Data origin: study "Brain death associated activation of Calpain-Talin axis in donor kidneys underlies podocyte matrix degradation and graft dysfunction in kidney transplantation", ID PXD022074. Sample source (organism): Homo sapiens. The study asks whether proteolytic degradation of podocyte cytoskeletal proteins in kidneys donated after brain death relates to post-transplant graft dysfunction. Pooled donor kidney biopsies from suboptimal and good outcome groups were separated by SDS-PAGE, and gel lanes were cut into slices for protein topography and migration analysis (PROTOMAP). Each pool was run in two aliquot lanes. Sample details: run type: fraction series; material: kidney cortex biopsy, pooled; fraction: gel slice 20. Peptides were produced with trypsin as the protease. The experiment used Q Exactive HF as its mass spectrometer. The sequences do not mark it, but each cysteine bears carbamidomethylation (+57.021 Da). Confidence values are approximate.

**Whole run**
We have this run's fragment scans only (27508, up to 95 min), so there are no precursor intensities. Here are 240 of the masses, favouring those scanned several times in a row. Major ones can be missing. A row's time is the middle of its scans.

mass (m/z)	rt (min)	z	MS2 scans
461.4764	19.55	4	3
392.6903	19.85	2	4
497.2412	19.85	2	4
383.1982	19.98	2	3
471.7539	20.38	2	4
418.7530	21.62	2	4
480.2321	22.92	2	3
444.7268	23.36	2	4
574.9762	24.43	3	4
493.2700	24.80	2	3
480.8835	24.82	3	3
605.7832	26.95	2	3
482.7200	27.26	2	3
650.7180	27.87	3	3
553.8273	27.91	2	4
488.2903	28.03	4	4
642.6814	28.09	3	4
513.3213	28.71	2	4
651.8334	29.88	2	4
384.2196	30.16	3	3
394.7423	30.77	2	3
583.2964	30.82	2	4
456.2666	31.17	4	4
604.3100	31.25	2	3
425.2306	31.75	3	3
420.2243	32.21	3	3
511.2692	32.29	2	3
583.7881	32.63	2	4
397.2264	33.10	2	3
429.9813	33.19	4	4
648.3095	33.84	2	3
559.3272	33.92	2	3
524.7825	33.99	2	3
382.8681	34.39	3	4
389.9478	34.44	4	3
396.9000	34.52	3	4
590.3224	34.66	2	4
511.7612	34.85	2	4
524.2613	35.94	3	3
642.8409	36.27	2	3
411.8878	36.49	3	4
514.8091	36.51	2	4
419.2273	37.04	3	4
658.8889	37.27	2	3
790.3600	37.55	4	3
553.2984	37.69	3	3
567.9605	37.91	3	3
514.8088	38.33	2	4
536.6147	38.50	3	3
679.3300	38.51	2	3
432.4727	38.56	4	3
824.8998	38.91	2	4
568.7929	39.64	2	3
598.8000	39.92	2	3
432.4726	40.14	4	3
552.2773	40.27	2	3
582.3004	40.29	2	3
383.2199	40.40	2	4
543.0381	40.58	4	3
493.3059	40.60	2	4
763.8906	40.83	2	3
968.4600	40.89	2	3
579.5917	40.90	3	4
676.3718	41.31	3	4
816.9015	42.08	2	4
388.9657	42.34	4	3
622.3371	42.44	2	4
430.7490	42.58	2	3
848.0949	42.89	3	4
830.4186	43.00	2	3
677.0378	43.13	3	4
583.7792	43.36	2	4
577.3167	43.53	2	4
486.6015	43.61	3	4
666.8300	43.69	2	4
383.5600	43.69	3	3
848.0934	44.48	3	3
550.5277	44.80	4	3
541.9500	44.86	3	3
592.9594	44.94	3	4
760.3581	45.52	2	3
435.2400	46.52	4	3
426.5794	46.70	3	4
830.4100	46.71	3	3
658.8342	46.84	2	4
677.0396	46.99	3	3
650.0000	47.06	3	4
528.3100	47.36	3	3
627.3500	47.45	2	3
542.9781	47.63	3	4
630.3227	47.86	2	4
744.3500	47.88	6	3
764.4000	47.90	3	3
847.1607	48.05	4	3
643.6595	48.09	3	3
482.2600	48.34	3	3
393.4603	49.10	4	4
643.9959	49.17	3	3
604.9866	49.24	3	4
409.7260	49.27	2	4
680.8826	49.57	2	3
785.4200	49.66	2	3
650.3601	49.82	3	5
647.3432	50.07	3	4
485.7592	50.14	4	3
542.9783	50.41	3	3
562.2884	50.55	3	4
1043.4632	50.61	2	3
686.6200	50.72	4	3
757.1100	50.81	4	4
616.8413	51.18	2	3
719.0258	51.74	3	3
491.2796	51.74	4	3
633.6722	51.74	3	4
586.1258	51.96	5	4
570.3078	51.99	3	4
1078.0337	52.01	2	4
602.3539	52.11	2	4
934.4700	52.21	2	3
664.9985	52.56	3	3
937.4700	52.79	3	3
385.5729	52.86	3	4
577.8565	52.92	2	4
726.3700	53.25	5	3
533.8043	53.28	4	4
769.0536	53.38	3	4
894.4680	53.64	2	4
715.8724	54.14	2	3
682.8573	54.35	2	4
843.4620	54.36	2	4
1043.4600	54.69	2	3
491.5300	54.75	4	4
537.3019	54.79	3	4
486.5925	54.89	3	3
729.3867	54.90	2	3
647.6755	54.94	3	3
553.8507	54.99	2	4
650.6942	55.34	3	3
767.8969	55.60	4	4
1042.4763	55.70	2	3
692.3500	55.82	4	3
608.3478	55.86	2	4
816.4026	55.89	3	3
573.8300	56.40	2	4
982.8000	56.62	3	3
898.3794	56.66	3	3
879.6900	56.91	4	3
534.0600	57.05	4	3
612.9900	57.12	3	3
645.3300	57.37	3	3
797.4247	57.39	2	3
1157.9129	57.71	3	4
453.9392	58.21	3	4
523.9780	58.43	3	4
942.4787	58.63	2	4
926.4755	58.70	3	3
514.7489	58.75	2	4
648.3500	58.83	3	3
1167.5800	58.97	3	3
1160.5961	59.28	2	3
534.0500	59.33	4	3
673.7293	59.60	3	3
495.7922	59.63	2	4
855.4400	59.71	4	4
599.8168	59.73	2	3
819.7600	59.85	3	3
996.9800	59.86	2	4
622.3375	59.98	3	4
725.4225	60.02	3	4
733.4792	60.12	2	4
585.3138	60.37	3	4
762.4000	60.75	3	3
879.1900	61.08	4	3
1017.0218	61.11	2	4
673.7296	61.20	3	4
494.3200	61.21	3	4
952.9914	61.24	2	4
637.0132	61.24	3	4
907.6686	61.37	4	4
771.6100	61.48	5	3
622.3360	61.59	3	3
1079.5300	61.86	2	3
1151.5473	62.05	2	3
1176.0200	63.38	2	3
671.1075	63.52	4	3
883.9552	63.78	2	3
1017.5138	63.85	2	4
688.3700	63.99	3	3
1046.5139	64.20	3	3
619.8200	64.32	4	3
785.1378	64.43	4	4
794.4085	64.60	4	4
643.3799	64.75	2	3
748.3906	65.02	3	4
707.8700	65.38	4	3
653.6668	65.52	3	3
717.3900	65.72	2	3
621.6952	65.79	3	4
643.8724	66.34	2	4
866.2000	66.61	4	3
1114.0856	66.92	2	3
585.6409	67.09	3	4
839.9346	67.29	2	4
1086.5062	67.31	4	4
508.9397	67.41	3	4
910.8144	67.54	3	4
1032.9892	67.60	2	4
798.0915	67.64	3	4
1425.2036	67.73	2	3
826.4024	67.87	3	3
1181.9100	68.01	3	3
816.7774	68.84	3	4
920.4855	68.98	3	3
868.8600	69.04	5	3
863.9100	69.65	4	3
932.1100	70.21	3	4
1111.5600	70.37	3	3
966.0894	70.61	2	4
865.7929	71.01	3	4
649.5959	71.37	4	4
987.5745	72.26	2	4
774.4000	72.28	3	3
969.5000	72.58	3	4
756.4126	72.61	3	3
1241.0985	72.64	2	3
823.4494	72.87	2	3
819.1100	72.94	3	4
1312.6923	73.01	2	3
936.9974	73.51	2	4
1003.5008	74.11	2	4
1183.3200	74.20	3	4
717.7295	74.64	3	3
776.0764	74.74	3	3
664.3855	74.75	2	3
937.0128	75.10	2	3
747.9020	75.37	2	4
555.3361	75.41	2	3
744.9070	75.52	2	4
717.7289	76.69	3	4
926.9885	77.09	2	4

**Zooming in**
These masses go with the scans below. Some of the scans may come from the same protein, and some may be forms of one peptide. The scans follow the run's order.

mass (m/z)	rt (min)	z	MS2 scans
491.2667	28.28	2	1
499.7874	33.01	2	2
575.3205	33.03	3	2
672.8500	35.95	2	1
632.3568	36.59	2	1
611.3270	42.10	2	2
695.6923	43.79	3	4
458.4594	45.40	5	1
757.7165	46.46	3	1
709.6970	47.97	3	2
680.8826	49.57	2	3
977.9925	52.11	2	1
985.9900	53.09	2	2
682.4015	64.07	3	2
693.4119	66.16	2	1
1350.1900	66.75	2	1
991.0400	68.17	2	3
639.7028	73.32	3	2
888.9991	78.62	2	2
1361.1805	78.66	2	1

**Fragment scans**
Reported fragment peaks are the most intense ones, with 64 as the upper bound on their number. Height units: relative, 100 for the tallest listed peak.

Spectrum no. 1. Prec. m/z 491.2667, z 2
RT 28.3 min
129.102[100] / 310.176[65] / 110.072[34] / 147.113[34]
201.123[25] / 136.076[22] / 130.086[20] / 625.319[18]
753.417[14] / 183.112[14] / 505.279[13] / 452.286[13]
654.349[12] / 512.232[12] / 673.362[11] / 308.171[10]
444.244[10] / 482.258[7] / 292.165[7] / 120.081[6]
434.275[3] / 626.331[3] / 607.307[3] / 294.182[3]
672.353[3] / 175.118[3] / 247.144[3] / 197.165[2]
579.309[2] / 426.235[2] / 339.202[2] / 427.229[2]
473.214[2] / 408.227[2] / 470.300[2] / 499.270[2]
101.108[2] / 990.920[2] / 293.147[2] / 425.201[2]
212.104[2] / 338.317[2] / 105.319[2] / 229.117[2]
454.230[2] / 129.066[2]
Candidates, best first: {"EVKLSDYK": "secure"}
Protein: Peroxiredoxin-2 (PRDX2, P32119)
Peak annotations:
- y1-H2O, 129.102
- y2, 310.176
- y1, 147.113
- a2, 201.123
- immonium Y, 136.076
- y1-NH3, 130.086
- y5, 625.319
- y6, 753.417
- b4-H2O, 452.286
- b6-H2O, 654.349
- y4, 512.232
- int(KLSD), 444.244
- prec-H2O^2, 482.258
- y2-H2O, 292.165
- y5-H2O, 607.307
- b6, 672.353
- b3-H2O, 339.202
- b4, 470.300
- immonium K, 101.108
- y2-NH3, 293.147
- y3, 425.201
- b2, 229.117
Likely co-fragmented peptide: IGHPAPNFK [z=2] - y2 294.182, b3 308.171, y3 408.227, y4 505.279, y6 673.362

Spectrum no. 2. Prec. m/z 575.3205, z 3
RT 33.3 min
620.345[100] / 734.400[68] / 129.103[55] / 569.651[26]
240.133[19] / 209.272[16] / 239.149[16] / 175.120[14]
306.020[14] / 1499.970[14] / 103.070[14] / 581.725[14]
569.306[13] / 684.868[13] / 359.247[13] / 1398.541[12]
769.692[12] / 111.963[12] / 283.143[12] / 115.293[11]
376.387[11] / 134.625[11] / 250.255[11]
Candidates, best first: not identified

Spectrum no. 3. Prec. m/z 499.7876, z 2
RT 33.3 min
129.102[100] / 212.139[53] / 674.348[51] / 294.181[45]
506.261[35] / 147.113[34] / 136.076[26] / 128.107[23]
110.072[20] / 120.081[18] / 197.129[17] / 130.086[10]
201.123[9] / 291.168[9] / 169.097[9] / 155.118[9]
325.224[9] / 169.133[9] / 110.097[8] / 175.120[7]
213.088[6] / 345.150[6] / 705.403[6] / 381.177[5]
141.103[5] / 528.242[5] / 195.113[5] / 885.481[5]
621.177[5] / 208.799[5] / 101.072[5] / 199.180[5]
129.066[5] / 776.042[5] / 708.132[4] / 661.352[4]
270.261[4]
Candidates, best first: {"[+26.0157]-IGKPAPDFK": "favoured"}
Protein: Peroxiredoxin-2 (PRDX2, P32119), if the peptide is right
Peak annotations:
- y1-H2O, 129.102
- y6, 674.348
- y2, 294.181
- y4, 506.261
- y1, 147.113
- immonium F, 120.081
- b2, 197.129
- y1-NH3, 130.086
- b3, 325.224
- a2, 169.133
- int(PAPD), 381.177
- int(PAPDF), 528.242

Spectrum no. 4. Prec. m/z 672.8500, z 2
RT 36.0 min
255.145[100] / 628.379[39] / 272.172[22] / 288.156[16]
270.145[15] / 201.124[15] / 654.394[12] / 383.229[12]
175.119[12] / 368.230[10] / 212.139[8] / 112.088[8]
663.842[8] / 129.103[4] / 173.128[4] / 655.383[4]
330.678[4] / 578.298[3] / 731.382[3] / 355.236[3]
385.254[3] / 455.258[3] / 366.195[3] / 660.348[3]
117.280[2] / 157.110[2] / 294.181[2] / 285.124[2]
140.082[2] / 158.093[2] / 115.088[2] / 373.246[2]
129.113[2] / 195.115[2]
Candidates, best first: unidentified

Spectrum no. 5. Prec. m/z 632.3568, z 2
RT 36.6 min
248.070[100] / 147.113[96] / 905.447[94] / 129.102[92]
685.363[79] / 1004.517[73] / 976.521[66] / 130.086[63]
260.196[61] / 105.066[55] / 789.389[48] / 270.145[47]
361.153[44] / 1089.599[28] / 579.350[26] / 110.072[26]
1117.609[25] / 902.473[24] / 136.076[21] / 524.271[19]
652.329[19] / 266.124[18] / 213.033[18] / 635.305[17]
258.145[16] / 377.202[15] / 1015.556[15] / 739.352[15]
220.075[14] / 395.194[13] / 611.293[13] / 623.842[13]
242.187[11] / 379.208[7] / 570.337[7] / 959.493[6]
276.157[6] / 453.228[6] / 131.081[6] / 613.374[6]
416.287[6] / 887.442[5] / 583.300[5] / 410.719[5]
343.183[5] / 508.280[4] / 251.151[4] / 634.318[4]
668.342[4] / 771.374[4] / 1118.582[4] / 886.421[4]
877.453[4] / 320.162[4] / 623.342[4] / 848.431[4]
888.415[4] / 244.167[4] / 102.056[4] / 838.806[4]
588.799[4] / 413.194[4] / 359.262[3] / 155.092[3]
Candidates, best first: {"RTIAQDYGVLK": "secure"}
Protein: Peroxiredoxin-1 (PRDX1, Q06830)
Peak annotations:
- y1, 147.113
- b8, 905.447
- y1-H2O, 129.102
- b6, 685.363
- b9, 1004.517
- a9, 976.521
- y1-NH3, 130.086
- y2, 260.196
- y10-H2O, 1089.599
- y5, 579.350
- b10, 1117.609
- immonium Y, 136.076
- prec-NH3^2, 623.842
- y2-H2O, 242.187
- b5, 570.337
- b8^2, 453.228
- y4, 416.287
- b8-H2O, 887.442
- b6^2, 343.183
- b6-NH3, 668.342
- a8, 877.453
- int(YGV), 320.162
- b7, 848.431
- b8-NH3, 888.415
- y3, 359.262
Likely co-fragmented peptide: SCLLHQFTEK [z=2] - b2 248.070, y2 276.157, b3 361.153, y3 377.202, y4 524.271, b5 611.293, y5 652.329, b6 739.352, y6 789.389, b7 886.421, y7 902.473, y8 1015.556

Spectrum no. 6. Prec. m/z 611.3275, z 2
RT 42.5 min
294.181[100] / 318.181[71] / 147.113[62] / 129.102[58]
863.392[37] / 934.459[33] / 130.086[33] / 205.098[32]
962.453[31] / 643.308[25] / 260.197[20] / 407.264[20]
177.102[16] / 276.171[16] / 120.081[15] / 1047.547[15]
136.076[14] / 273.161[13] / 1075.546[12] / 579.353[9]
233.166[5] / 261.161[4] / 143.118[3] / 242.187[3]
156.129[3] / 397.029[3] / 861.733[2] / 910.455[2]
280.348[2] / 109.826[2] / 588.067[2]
Candidates, best first: {"[+42.0106]-RLSEDYGVLK": "favoured"}
Protein: Peroxiredoxin-2 (PRDX2, P32119), if the peptide is right
Peak annotations:
- y1, 147.113
- y1-H2O, 129.102
- b7, 863.392
- y1-NH3, 130.086
- b8, 962.453
- b5, 643.308
- y2, 260.197
- a9, 1047.547
- immonium Y, 136.076
- b9, 1075.546
- y5, 579.353
- y2-H2O, 242.187
- y8, 910.455

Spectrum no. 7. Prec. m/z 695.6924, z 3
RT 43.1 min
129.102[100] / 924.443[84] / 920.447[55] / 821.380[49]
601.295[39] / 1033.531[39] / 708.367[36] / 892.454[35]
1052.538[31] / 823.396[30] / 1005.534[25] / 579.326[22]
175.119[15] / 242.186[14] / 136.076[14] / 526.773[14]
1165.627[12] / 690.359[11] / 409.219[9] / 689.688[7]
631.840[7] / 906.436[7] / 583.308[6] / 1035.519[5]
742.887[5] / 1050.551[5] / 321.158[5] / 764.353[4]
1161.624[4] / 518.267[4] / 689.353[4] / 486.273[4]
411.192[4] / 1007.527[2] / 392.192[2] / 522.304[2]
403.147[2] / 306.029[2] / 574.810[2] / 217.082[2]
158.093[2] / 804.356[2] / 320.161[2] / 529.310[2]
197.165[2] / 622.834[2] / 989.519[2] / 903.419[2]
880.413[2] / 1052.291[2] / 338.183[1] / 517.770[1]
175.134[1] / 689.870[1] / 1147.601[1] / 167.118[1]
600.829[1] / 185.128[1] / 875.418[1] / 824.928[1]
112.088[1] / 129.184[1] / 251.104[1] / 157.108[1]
Candidates, best first: {"RLSEDYGVLKTDEGIAYR": "secure"}
Protein: Peroxiredoxin-2 (PRDX2, P32119)
Peak annotations:
- y8, 924.443
- b8, 920.447
- b7, 821.380
- b5, 601.295
- b9, 1033.531
- y6, 708.367
- a8, 892.454
- y9, 1052.538
- y7, 823.396
- a9, 1005.534
- y5, 579.326
- y1, 175.119
- int(LK), 242.186
- immonium Y, 136.076
- y9^2, 526.773
- y10, 1165.627
- y6-H2O, 690.359
- y3, 409.219
- prec-H2O^3, 689.688
- b11^2, 631.840
- y8-H2O, 906.436
- y9-NH3, 1035.519
- y13^2, 742.887
- y2-NH3, 321.158
- b6, 764.353
- b10, 1161.624
- b12^2, 689.353
- b7^2, 411.192
- y3-NH3, 392.192
- y4, 522.304
- int(TDEG), 403.147
- int(SE), 217.082
- y1-NH3, 158.093
- b7-NH3, 804.356
- int(YGV), 320.161
- b11-H2O^2, 622.834
- b8-NH3, 903.419
- y2, 338.183
- y9-H2O^2, 517.770
- y10-H2O, 1147.601
- int(IA), 185.128
- immonium R-NH3, 112.088
- y1-H2O, 157.108

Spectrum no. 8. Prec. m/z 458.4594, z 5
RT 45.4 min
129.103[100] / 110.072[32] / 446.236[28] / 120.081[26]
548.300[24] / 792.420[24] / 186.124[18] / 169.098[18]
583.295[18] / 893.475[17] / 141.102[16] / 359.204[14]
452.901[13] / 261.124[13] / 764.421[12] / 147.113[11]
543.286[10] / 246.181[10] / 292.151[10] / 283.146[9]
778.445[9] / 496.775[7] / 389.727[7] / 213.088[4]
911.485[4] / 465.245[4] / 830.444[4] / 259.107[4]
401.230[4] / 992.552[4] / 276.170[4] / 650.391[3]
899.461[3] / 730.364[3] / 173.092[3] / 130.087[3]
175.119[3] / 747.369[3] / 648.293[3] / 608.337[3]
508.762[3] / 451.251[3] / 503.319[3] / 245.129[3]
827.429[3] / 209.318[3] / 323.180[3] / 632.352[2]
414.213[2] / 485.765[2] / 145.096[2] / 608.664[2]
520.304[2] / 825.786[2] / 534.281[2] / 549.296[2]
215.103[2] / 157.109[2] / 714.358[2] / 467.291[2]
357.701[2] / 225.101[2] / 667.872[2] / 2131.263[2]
Candidates, best first: {"IGKPAPDFKATAVVDGAFKEVK": "probable"}
Protein: Peroxiredoxin-2 (PRDX2, P32119)
Peak annotations:
- y1-H2O, 129.103
- immonium F, 120.081
- y8, 893.475
- b3-H2O^2, 141.102
- y1, 147.113
- y2, 246.181
- y7, 778.445
- y9^2, 496.775
- y7^2, 389.727
- y17^2, 911.485
- y9, 992.552
- y5, 650.391
- y1-NH3, 130.087
- y4, 503.319
- y12^2, 632.352
- y13^2, 667.872
Likely co-fragmented peptide: RPFFPFHSPSR [z=3] - y1 175.119, y3 359.204, b3 401.230, y4 446.236, b4 548.300, y5 583.295, y6 730.364, b6 792.420

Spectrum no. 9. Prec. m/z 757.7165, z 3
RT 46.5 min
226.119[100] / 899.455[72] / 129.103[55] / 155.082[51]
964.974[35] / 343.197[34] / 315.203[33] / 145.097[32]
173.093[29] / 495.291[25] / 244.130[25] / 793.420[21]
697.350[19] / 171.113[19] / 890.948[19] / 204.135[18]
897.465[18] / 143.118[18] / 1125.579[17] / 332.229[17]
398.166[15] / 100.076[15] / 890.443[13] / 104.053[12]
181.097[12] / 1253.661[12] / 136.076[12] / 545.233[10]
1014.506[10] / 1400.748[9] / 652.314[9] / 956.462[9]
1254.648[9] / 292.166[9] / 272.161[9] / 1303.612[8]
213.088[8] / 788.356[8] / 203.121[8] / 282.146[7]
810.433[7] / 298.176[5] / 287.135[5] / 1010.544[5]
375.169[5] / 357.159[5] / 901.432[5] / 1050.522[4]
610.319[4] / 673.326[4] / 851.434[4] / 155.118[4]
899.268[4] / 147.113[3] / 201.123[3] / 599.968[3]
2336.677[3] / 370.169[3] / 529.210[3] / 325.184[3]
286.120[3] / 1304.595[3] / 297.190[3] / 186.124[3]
Candidates, best first: {"ATAVMPDGQFKDISLSDYKGK": "secure"}
Protein: Peroxiredoxin-1 (PRDX1, Q06830)
Peak annotations:
- b3-H2O, 226.119
- y16^2, 899.455
- y1-H2O, 129.103
- b2-H2O, 155.082
- y17^2, 964.974
- b4, 343.197
- y3-NH3, 315.203
- a2, 145.097
- b2, 173.093
- y4, 495.291
- b3, 244.130
- y14^2, 793.420
- y6, 697.350
- int(AV), 171.113
- y16-NH3^2, 890.948
- y2, 204.135
- y8, 897.465
- int(AV-CO), 143.118
- y10, 1125.579
- y3, 332.229
- int(PDGQ), 398.166
- y16-H2O^2, 890.443
- immonium M, 104.053
- y11, 1253.661
- immonium Y, 136.076
- int(PDGQF), 545.233
- y18^2, 1014.506
- y12, 1400.748
- y17-NH3^2, 956.462
- int(YK), 292.166
- int(TAV), 272.161
- int(PD), 213.088
- y7, 810.433
- y9, 1010.544
- y5, 610.319
- int(PDGQFK), 673.326
- y1, 147.113
- int(IS), 201.123
- b4-H2O, 325.184
- y2-H2O, 186.124

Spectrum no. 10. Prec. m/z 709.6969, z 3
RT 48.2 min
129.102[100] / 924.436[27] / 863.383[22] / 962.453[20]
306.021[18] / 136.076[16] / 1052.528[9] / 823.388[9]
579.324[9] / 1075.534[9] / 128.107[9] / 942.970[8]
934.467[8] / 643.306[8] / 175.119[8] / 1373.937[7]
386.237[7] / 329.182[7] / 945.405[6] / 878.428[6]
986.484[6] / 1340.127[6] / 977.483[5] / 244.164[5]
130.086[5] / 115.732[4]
Candidates, best first: {"[+42.0106]-RLSEDYGVLKTDEGIAYR": "outside chance"}
Protein: Peroxiredoxin-2 (PRDX2, P32119), if the peptide is right
Peak annotations:
- y8, 924.436
- b7, 863.383
- b8, 962.453
- immonium Y, 136.076
- y9, 1052.528
- y7, 823.388
- y5, 579.324
- b9, 1075.534
- b5, 643.306
- y1, 175.119

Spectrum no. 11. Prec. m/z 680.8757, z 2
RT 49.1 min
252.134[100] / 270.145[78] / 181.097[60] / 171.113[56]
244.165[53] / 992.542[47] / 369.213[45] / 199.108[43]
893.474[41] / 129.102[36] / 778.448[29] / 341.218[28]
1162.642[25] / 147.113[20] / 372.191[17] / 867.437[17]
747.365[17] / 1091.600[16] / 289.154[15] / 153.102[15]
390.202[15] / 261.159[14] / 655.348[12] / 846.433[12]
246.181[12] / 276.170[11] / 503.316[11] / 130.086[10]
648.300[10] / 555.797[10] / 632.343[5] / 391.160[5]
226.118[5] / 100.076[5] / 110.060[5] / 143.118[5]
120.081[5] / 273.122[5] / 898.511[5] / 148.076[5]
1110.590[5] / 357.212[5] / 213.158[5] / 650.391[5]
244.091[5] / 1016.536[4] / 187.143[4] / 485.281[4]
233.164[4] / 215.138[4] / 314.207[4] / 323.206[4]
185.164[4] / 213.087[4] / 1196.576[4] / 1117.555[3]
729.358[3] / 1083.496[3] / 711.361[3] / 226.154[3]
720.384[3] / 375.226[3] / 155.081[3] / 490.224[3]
Against scan 8, this peptide measures about 927.52 Da lighter. Recurring here: scan 8's y1, y2, y4, y5, y7, y8, y9 and y12^2.
Candidates, best first: {"[+26.0157]-ATAVVDGAFKEVK": "probable"}
Protein: Peroxiredoxin-2 (PRDX2, P32119)
Peak annotations:
- b3-H2O, 252.134
- b3, 270.145
- b2-H2O, 181.097
- a2, 171.113
- y9, 992.542
- b4, 369.213
- b2, 199.108
- y8, 893.474
- y1-H2O, 129.102
- y7, 778.448
- a4, 341.218
- y11, 1162.642
- y1, 147.113
- y10, 1091.600
- y2, 246.181
- int(FK), 276.170
- y4, 503.316
- y1-NH3, 130.086
- y12^2, 632.343
- int(DGAF), 391.160
- immonium F, 120.081
- y3-H2O, 357.212
- y5, 650.391
- int(DGA), 244.091
- b8, 711.361
- y3, 375.226

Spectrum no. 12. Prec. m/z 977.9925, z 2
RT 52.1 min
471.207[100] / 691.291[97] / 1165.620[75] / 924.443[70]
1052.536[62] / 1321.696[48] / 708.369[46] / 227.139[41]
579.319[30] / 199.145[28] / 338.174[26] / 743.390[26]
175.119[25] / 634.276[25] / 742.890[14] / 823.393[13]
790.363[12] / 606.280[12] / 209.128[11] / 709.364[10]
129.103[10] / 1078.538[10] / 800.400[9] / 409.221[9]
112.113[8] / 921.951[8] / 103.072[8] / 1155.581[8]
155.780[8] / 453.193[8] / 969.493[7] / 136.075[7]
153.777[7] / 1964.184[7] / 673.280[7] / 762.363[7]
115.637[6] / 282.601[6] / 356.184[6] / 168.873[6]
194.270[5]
Compared with scan 7, the neutral mass is about 130.08 Da lighter. The peaks in common include scan 7's y3, y5, y6, y7, y8, y9, y10 and y13^2. Moved by the same mass: that scan's b5 to 471.207 (b4 here), b6 to 634.276 (b5 here), b7 to 691.291 (b6 here), b8 to 790.363 (b7 here).
Candidates, best first: {"[+26.0157]-LSEDYGVLKTDEGIAYR": "probable"}
Protein: Peroxiredoxin-2 (PRDX2, P32119)
Peak annotations:
- b4, 471.207
- b6, 691.291
- y10, 1165.620
- y8, 924.443
- y9, 1052.536
- y12, 1321.696
- y6, 708.369
- b2, 227.139
- y5, 579.319
- a2, 199.145
- b3-H2O, 338.174
- y13^2 isotope, 743.390
- y1, 175.119
- b5, 634.276
- y13^2, 742.890
- y7, 823.393
- b7, 790.363
- a5, 606.280
- b2-H2O, 209.128
- y14^2, 800.400
- y3, 409.221
- a1, 112.113
- b4-H2O, 453.193
- prec-NH3^2, 969.493
- immonium Y, 136.075
- b6-H2O, 673.280
- a7, 762.363
- b3, 356.184

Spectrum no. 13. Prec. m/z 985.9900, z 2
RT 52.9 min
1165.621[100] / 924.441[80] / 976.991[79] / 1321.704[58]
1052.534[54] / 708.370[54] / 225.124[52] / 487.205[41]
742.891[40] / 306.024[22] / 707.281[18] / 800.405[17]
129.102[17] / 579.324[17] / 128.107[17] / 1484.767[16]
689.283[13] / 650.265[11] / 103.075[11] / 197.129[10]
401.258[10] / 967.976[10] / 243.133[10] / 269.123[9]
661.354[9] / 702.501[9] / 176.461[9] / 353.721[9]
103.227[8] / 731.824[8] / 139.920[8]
Against scan 12, the neutral mass is about 16.00 Da heavier. Shared peaks include scan 12's y5, y6, y8, y9, y10, y12, y13^2 and y14^2. Shifted by that mass: scan 12's b2 to 243.133, b4 to 487.205, b5 to 650.265, b6 to 707.281.
Candidates, best first: {"[+42.0106]-LSEDYGVLKTDEGIAYR": "probable"}
Protein: Peroxiredoxin-2 (PRDX2, P32119)
Peak annotations:
- y10, 1165.621
- y8, 924.441
- prec-H2O^2, 976.991
- y12, 1321.704
- y9, 1052.534
- y6, 708.370
- b2-H2O, 225.124
- b4, 487.205
- y13^2, 742.891
- b6, 707.281
- y14^2, 800.405
- y5, 579.324
- a1, 128.107
- y13, 1484.767
- b6-H2O, 689.283
- b5, 650.265
- b2, 243.133
- y12^2, 661.354

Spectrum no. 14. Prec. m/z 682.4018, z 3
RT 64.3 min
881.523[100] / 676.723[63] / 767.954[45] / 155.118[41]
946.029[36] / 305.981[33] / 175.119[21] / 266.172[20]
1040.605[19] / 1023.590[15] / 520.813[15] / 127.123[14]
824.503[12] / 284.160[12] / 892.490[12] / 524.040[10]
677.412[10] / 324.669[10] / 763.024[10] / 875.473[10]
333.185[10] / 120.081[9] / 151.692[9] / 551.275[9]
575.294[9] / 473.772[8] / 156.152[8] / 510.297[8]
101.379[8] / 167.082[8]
Candidates, best first: {"[+26.0157]-KEGGLGPLNIPLLADVTRR": "probable"}
Protein: Peroxiredoxin-2 (PRDX2, P32119)
Peak annotations:
- y17^2, 881.523
- prec-NH3^3, 676.723
- y14^2, 767.954
- b1, 155.118
- y18^2, 946.029
- y1, 175.119
- y4^2, 266.172
- y9, 1040.605
- y9-NH3, 1023.590
- y9^2, 520.813
- a1, 127.123
- y15^2, 824.503
- b2, 284.160
- b9, 892.490
- b7-NH3^2, 324.669
- b9-NH3, 875.473
- b7^2, 333.185
- b6-NH3, 551.275

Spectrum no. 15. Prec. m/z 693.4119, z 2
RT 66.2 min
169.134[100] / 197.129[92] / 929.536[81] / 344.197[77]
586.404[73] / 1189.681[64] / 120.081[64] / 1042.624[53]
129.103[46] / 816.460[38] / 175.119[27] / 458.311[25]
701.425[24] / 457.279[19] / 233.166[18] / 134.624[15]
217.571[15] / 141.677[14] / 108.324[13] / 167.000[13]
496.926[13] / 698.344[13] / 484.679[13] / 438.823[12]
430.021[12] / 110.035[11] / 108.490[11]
Candidates, best first: {"[+26.0157]-GLFIIDDKGILR": "probable"}
Protein: Peroxiredoxin-1 (PRDX1, Q06830) (or a close relative)
Peak annotations:
- a2, 169.134
- b2, 197.129
- y8, 929.536
- b3, 344.197
- y5, 586.404
- y10, 1189.681
- immonium F, 120.081
- y9, 1042.624
- y7, 816.460
- y1, 175.119
- y4, 458.311
- y6, 701.425
- b4, 457.279

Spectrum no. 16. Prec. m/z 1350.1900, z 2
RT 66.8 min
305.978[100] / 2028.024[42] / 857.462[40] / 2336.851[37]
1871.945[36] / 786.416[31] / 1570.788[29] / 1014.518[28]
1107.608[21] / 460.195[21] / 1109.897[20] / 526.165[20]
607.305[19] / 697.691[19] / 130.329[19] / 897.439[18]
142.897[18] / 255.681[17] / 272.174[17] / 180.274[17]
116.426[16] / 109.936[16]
Candidates, best first: {"LGCEVLGVSVDSQFTHLAWINTPR": "probable"}
Protein: Peroxiredoxin-2 (PRDX2, P32119)
Peak annotations:
- y18, 2028.024
- y7, 857.462
- y16, 1871.945
- y6, 786.416
- y13, 1570.788
- b10, 1014.518
- y9, 1107.608
- b9-H2O, 897.439
- y2, 272.174

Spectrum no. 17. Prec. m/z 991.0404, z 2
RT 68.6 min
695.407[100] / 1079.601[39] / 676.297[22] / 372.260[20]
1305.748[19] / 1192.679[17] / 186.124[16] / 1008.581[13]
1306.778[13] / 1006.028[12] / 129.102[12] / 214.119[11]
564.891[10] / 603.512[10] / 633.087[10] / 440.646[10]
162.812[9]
Candidates, best first: {"NVFDEAILAALEPPEPKK": "probable"}
Protein: Cell division control protein 42 homolog (CDC42, P60953)
Peak annotations:
- y6, 695.407
- y10, 1079.601
- b6, 676.297
- y3, 372.260
- y11, 1192.679
- a2, 186.124
- y9, 1008.581
- y1-H2O, 129.102
- b2, 214.119

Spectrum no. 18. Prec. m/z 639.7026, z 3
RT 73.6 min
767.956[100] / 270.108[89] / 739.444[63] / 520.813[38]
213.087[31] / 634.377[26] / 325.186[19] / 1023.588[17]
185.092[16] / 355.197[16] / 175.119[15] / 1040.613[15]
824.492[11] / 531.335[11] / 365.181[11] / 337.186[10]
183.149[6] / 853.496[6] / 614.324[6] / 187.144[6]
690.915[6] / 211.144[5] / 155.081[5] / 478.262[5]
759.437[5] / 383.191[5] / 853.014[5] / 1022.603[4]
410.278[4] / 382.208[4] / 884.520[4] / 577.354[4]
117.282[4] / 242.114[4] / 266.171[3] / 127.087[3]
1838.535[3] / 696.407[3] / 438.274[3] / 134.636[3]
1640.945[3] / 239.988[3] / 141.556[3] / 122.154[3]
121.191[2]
Relative to scan 14, the neutral mass is about 128.10 Da lighter. Shared peaks include that scan's y1, y4^2, y9, y9^2, y14^2 and y15^2.
Candidates, best first: {"[+26.0157]-EGGLGPLNIPLLADVTRR": "probable"}
Protein: Peroxiredoxin-2 (PRDX2, P32119)
Peak annotations:
- y14^2, 767.956
- b3, 270.108
- y13^2, 739.444
- y9^2, 520.813
- b2, 213.087
- y11^2, 634.377
- int(PLN), 325.186
- y9-NH3, 1023.588
- a2, 185.092
- a4, 355.197
- y1, 175.119
- y9, 1040.613
- y15^2, 824.492
- y4, 531.335
- b4-H2O, 365.181
- int(PL-CO), 183.149
- y12^2, 690.915
- int(PL), 211.144
- int(GP), 155.081
- y14-NH3^2, 759.437
- b4, 383.191
- y16^2, 853.014
- y9-H2O, 1022.603
- int(GPLN), 382.208
- y10^2, 577.354
- a3, 242.114
- y4^2, 266.171
- int(GP-CO), 127.087

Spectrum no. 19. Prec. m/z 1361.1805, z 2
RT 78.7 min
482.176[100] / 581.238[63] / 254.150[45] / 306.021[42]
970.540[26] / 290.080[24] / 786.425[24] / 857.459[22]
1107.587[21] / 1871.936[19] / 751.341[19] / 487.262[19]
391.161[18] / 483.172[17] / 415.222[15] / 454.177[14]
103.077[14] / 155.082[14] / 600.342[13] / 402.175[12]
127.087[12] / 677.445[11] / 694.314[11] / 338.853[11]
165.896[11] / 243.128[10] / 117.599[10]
Candidates, best first: {"LGCEVLGVSVDSQFTHLAWINTPR, carrying a sodium ion in place of a proton (+21.982 Da) at an undetermined site": "uncertain"}
Protein: Peroxiredoxin-2 (PRDX2, P32119), if the peptide is right
Peak annotations:
- b4, 482.176
- b5, 581.238
- y8, 970.540
- y6, 786.425
- y7, 857.459
- y9, 1107.587
- y16, 1871.936
- b7, 751.341
- y4, 487.262
- y5, 600.342
- b6, 694.314

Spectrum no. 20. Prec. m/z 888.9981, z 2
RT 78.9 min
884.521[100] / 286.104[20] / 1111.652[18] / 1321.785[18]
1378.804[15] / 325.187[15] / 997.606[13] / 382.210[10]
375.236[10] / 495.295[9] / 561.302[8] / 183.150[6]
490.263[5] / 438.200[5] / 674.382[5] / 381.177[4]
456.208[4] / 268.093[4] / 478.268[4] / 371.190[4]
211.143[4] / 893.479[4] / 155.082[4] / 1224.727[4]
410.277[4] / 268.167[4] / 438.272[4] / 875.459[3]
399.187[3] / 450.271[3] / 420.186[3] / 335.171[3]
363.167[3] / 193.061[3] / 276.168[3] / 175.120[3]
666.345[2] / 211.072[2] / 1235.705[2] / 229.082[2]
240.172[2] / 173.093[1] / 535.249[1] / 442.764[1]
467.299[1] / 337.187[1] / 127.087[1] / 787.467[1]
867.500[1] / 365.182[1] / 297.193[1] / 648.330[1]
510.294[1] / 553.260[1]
Candidates, best first: {"[+42.0106]-EGGLGPLNIPLLADVTR": "uncertain"}
Protein: Peroxiredoxin-2 (PRDX2, P32119), if the peptide is right
Peak annotations:
- y8, 884.521
- b3, 286.104
- y10, 1111.652
- y12, 1321.785
- y13, 1378.804
- int(PLN), 325.187
- y9, 997.606
- int(GPLN), 382.210
- y3, 375.236
- y5, 561.302
- int(PL-CO), 183.150
- y4, 490.263
- b5-H2O, 438.200
- y6, 674.382
- b4-H2O, 381.177
- b5, 456.208
- b3-H2O, 268.093
- a4, 371.190
- int(PL), 211.143
- b9, 893.479
- int(GP), 155.082
- y11, 1224.727
- int(LGP), 268.167
- int(PLNI), 438.272
- b9-H2O, 875.459
- b4, 399.187
- y2, 276.168
- y1, 175.120
- b7, 666.345
- b2-H2O, 211.072
- b2, 229.082
- b6-H2O, 535.249
- y8^2, 442.764
- int(GP-CO), 127.087
- y7, 787.467
- y8-NH3, 867.500
- b7-H2O, 648.330
- int(PLLAD), 510.294
- b6, 553.260

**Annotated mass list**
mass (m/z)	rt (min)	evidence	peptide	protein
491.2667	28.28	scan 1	EVKLSDYK	PRDX2
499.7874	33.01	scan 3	[+26.0157]-IGKPAPDFK (uncertain)	PRDX2, if the peptide is right
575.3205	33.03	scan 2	no label	-
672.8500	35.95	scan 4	no label	-
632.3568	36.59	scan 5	RTIAQDYGVLK	PRDX1
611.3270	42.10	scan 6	[+42.0106]-RLSEDYGVLK (uncertain)	PRDX2, if the peptide is right
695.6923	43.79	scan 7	RLSEDYGVLKTDEGIAYR	PRDX2
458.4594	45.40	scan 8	IGKPAPDFKATAVVDGAFKEVK	PRDX2
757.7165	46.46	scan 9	ATAVMPDGQFKDISLSDYKGK	PRDX1
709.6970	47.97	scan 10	[+42.0106]-RLSEDYGVLKTDEGIAYR (only a guess)	PRDX2, if the peptide is right
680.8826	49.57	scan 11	[+26.0157]-ATAVVDGAFKEVK	PRDX2
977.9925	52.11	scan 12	[+26.0157]-LSEDYGVLKTDEGIAYR	PRDX2
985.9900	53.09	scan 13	[+42.0106]-LSEDYGVLKTDEGIAYR	PRDX2
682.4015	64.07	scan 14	[+26.0157]-KEGGLGPLNIPLLADVTRR	PRDX2
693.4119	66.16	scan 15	[+26.0157]-GLFIIDDKGILR	PRDX1 (or a close relative)
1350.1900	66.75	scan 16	LGCEVLGVSVDSQFTHLAWINTPR	PRDX2
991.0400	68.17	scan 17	NVFDEAILAALEPPEPKK	CDC42
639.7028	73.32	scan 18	[+26.0157]-EGGLGPLNIPLLADVTRR	PRDX2
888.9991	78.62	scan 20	[+42.0106]-EGGLGPLNIPLLADVTR (uncertain)	PRDX2, if the peptide is right
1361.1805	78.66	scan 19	LGCEVLGVSVDSQFTHLAWINTPR plus a sodium ion in place of a proton (+21.982 Da), site not determined (only a guess)	PRDX2, if the peptide is right

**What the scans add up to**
- Scans 1, 7, 8, 11, 12, 13, 14, 16 and 18: 8 peptides of Peroxiredoxin-2 (PRDX2, P32119). These scans cover residues 8-34 and 68-127 of its 198 residues. Scans 3, 6, 10, 19 and 20 may belong here too.
- Scans 5, 9 and 15: 3 peptides of Peroxiredoxin-1 (PRDX1, Q06830). These scans cover residues 17-37, 110-120 and 129-140 of its 199 residues. 1 of the peptides could also come from a close relative.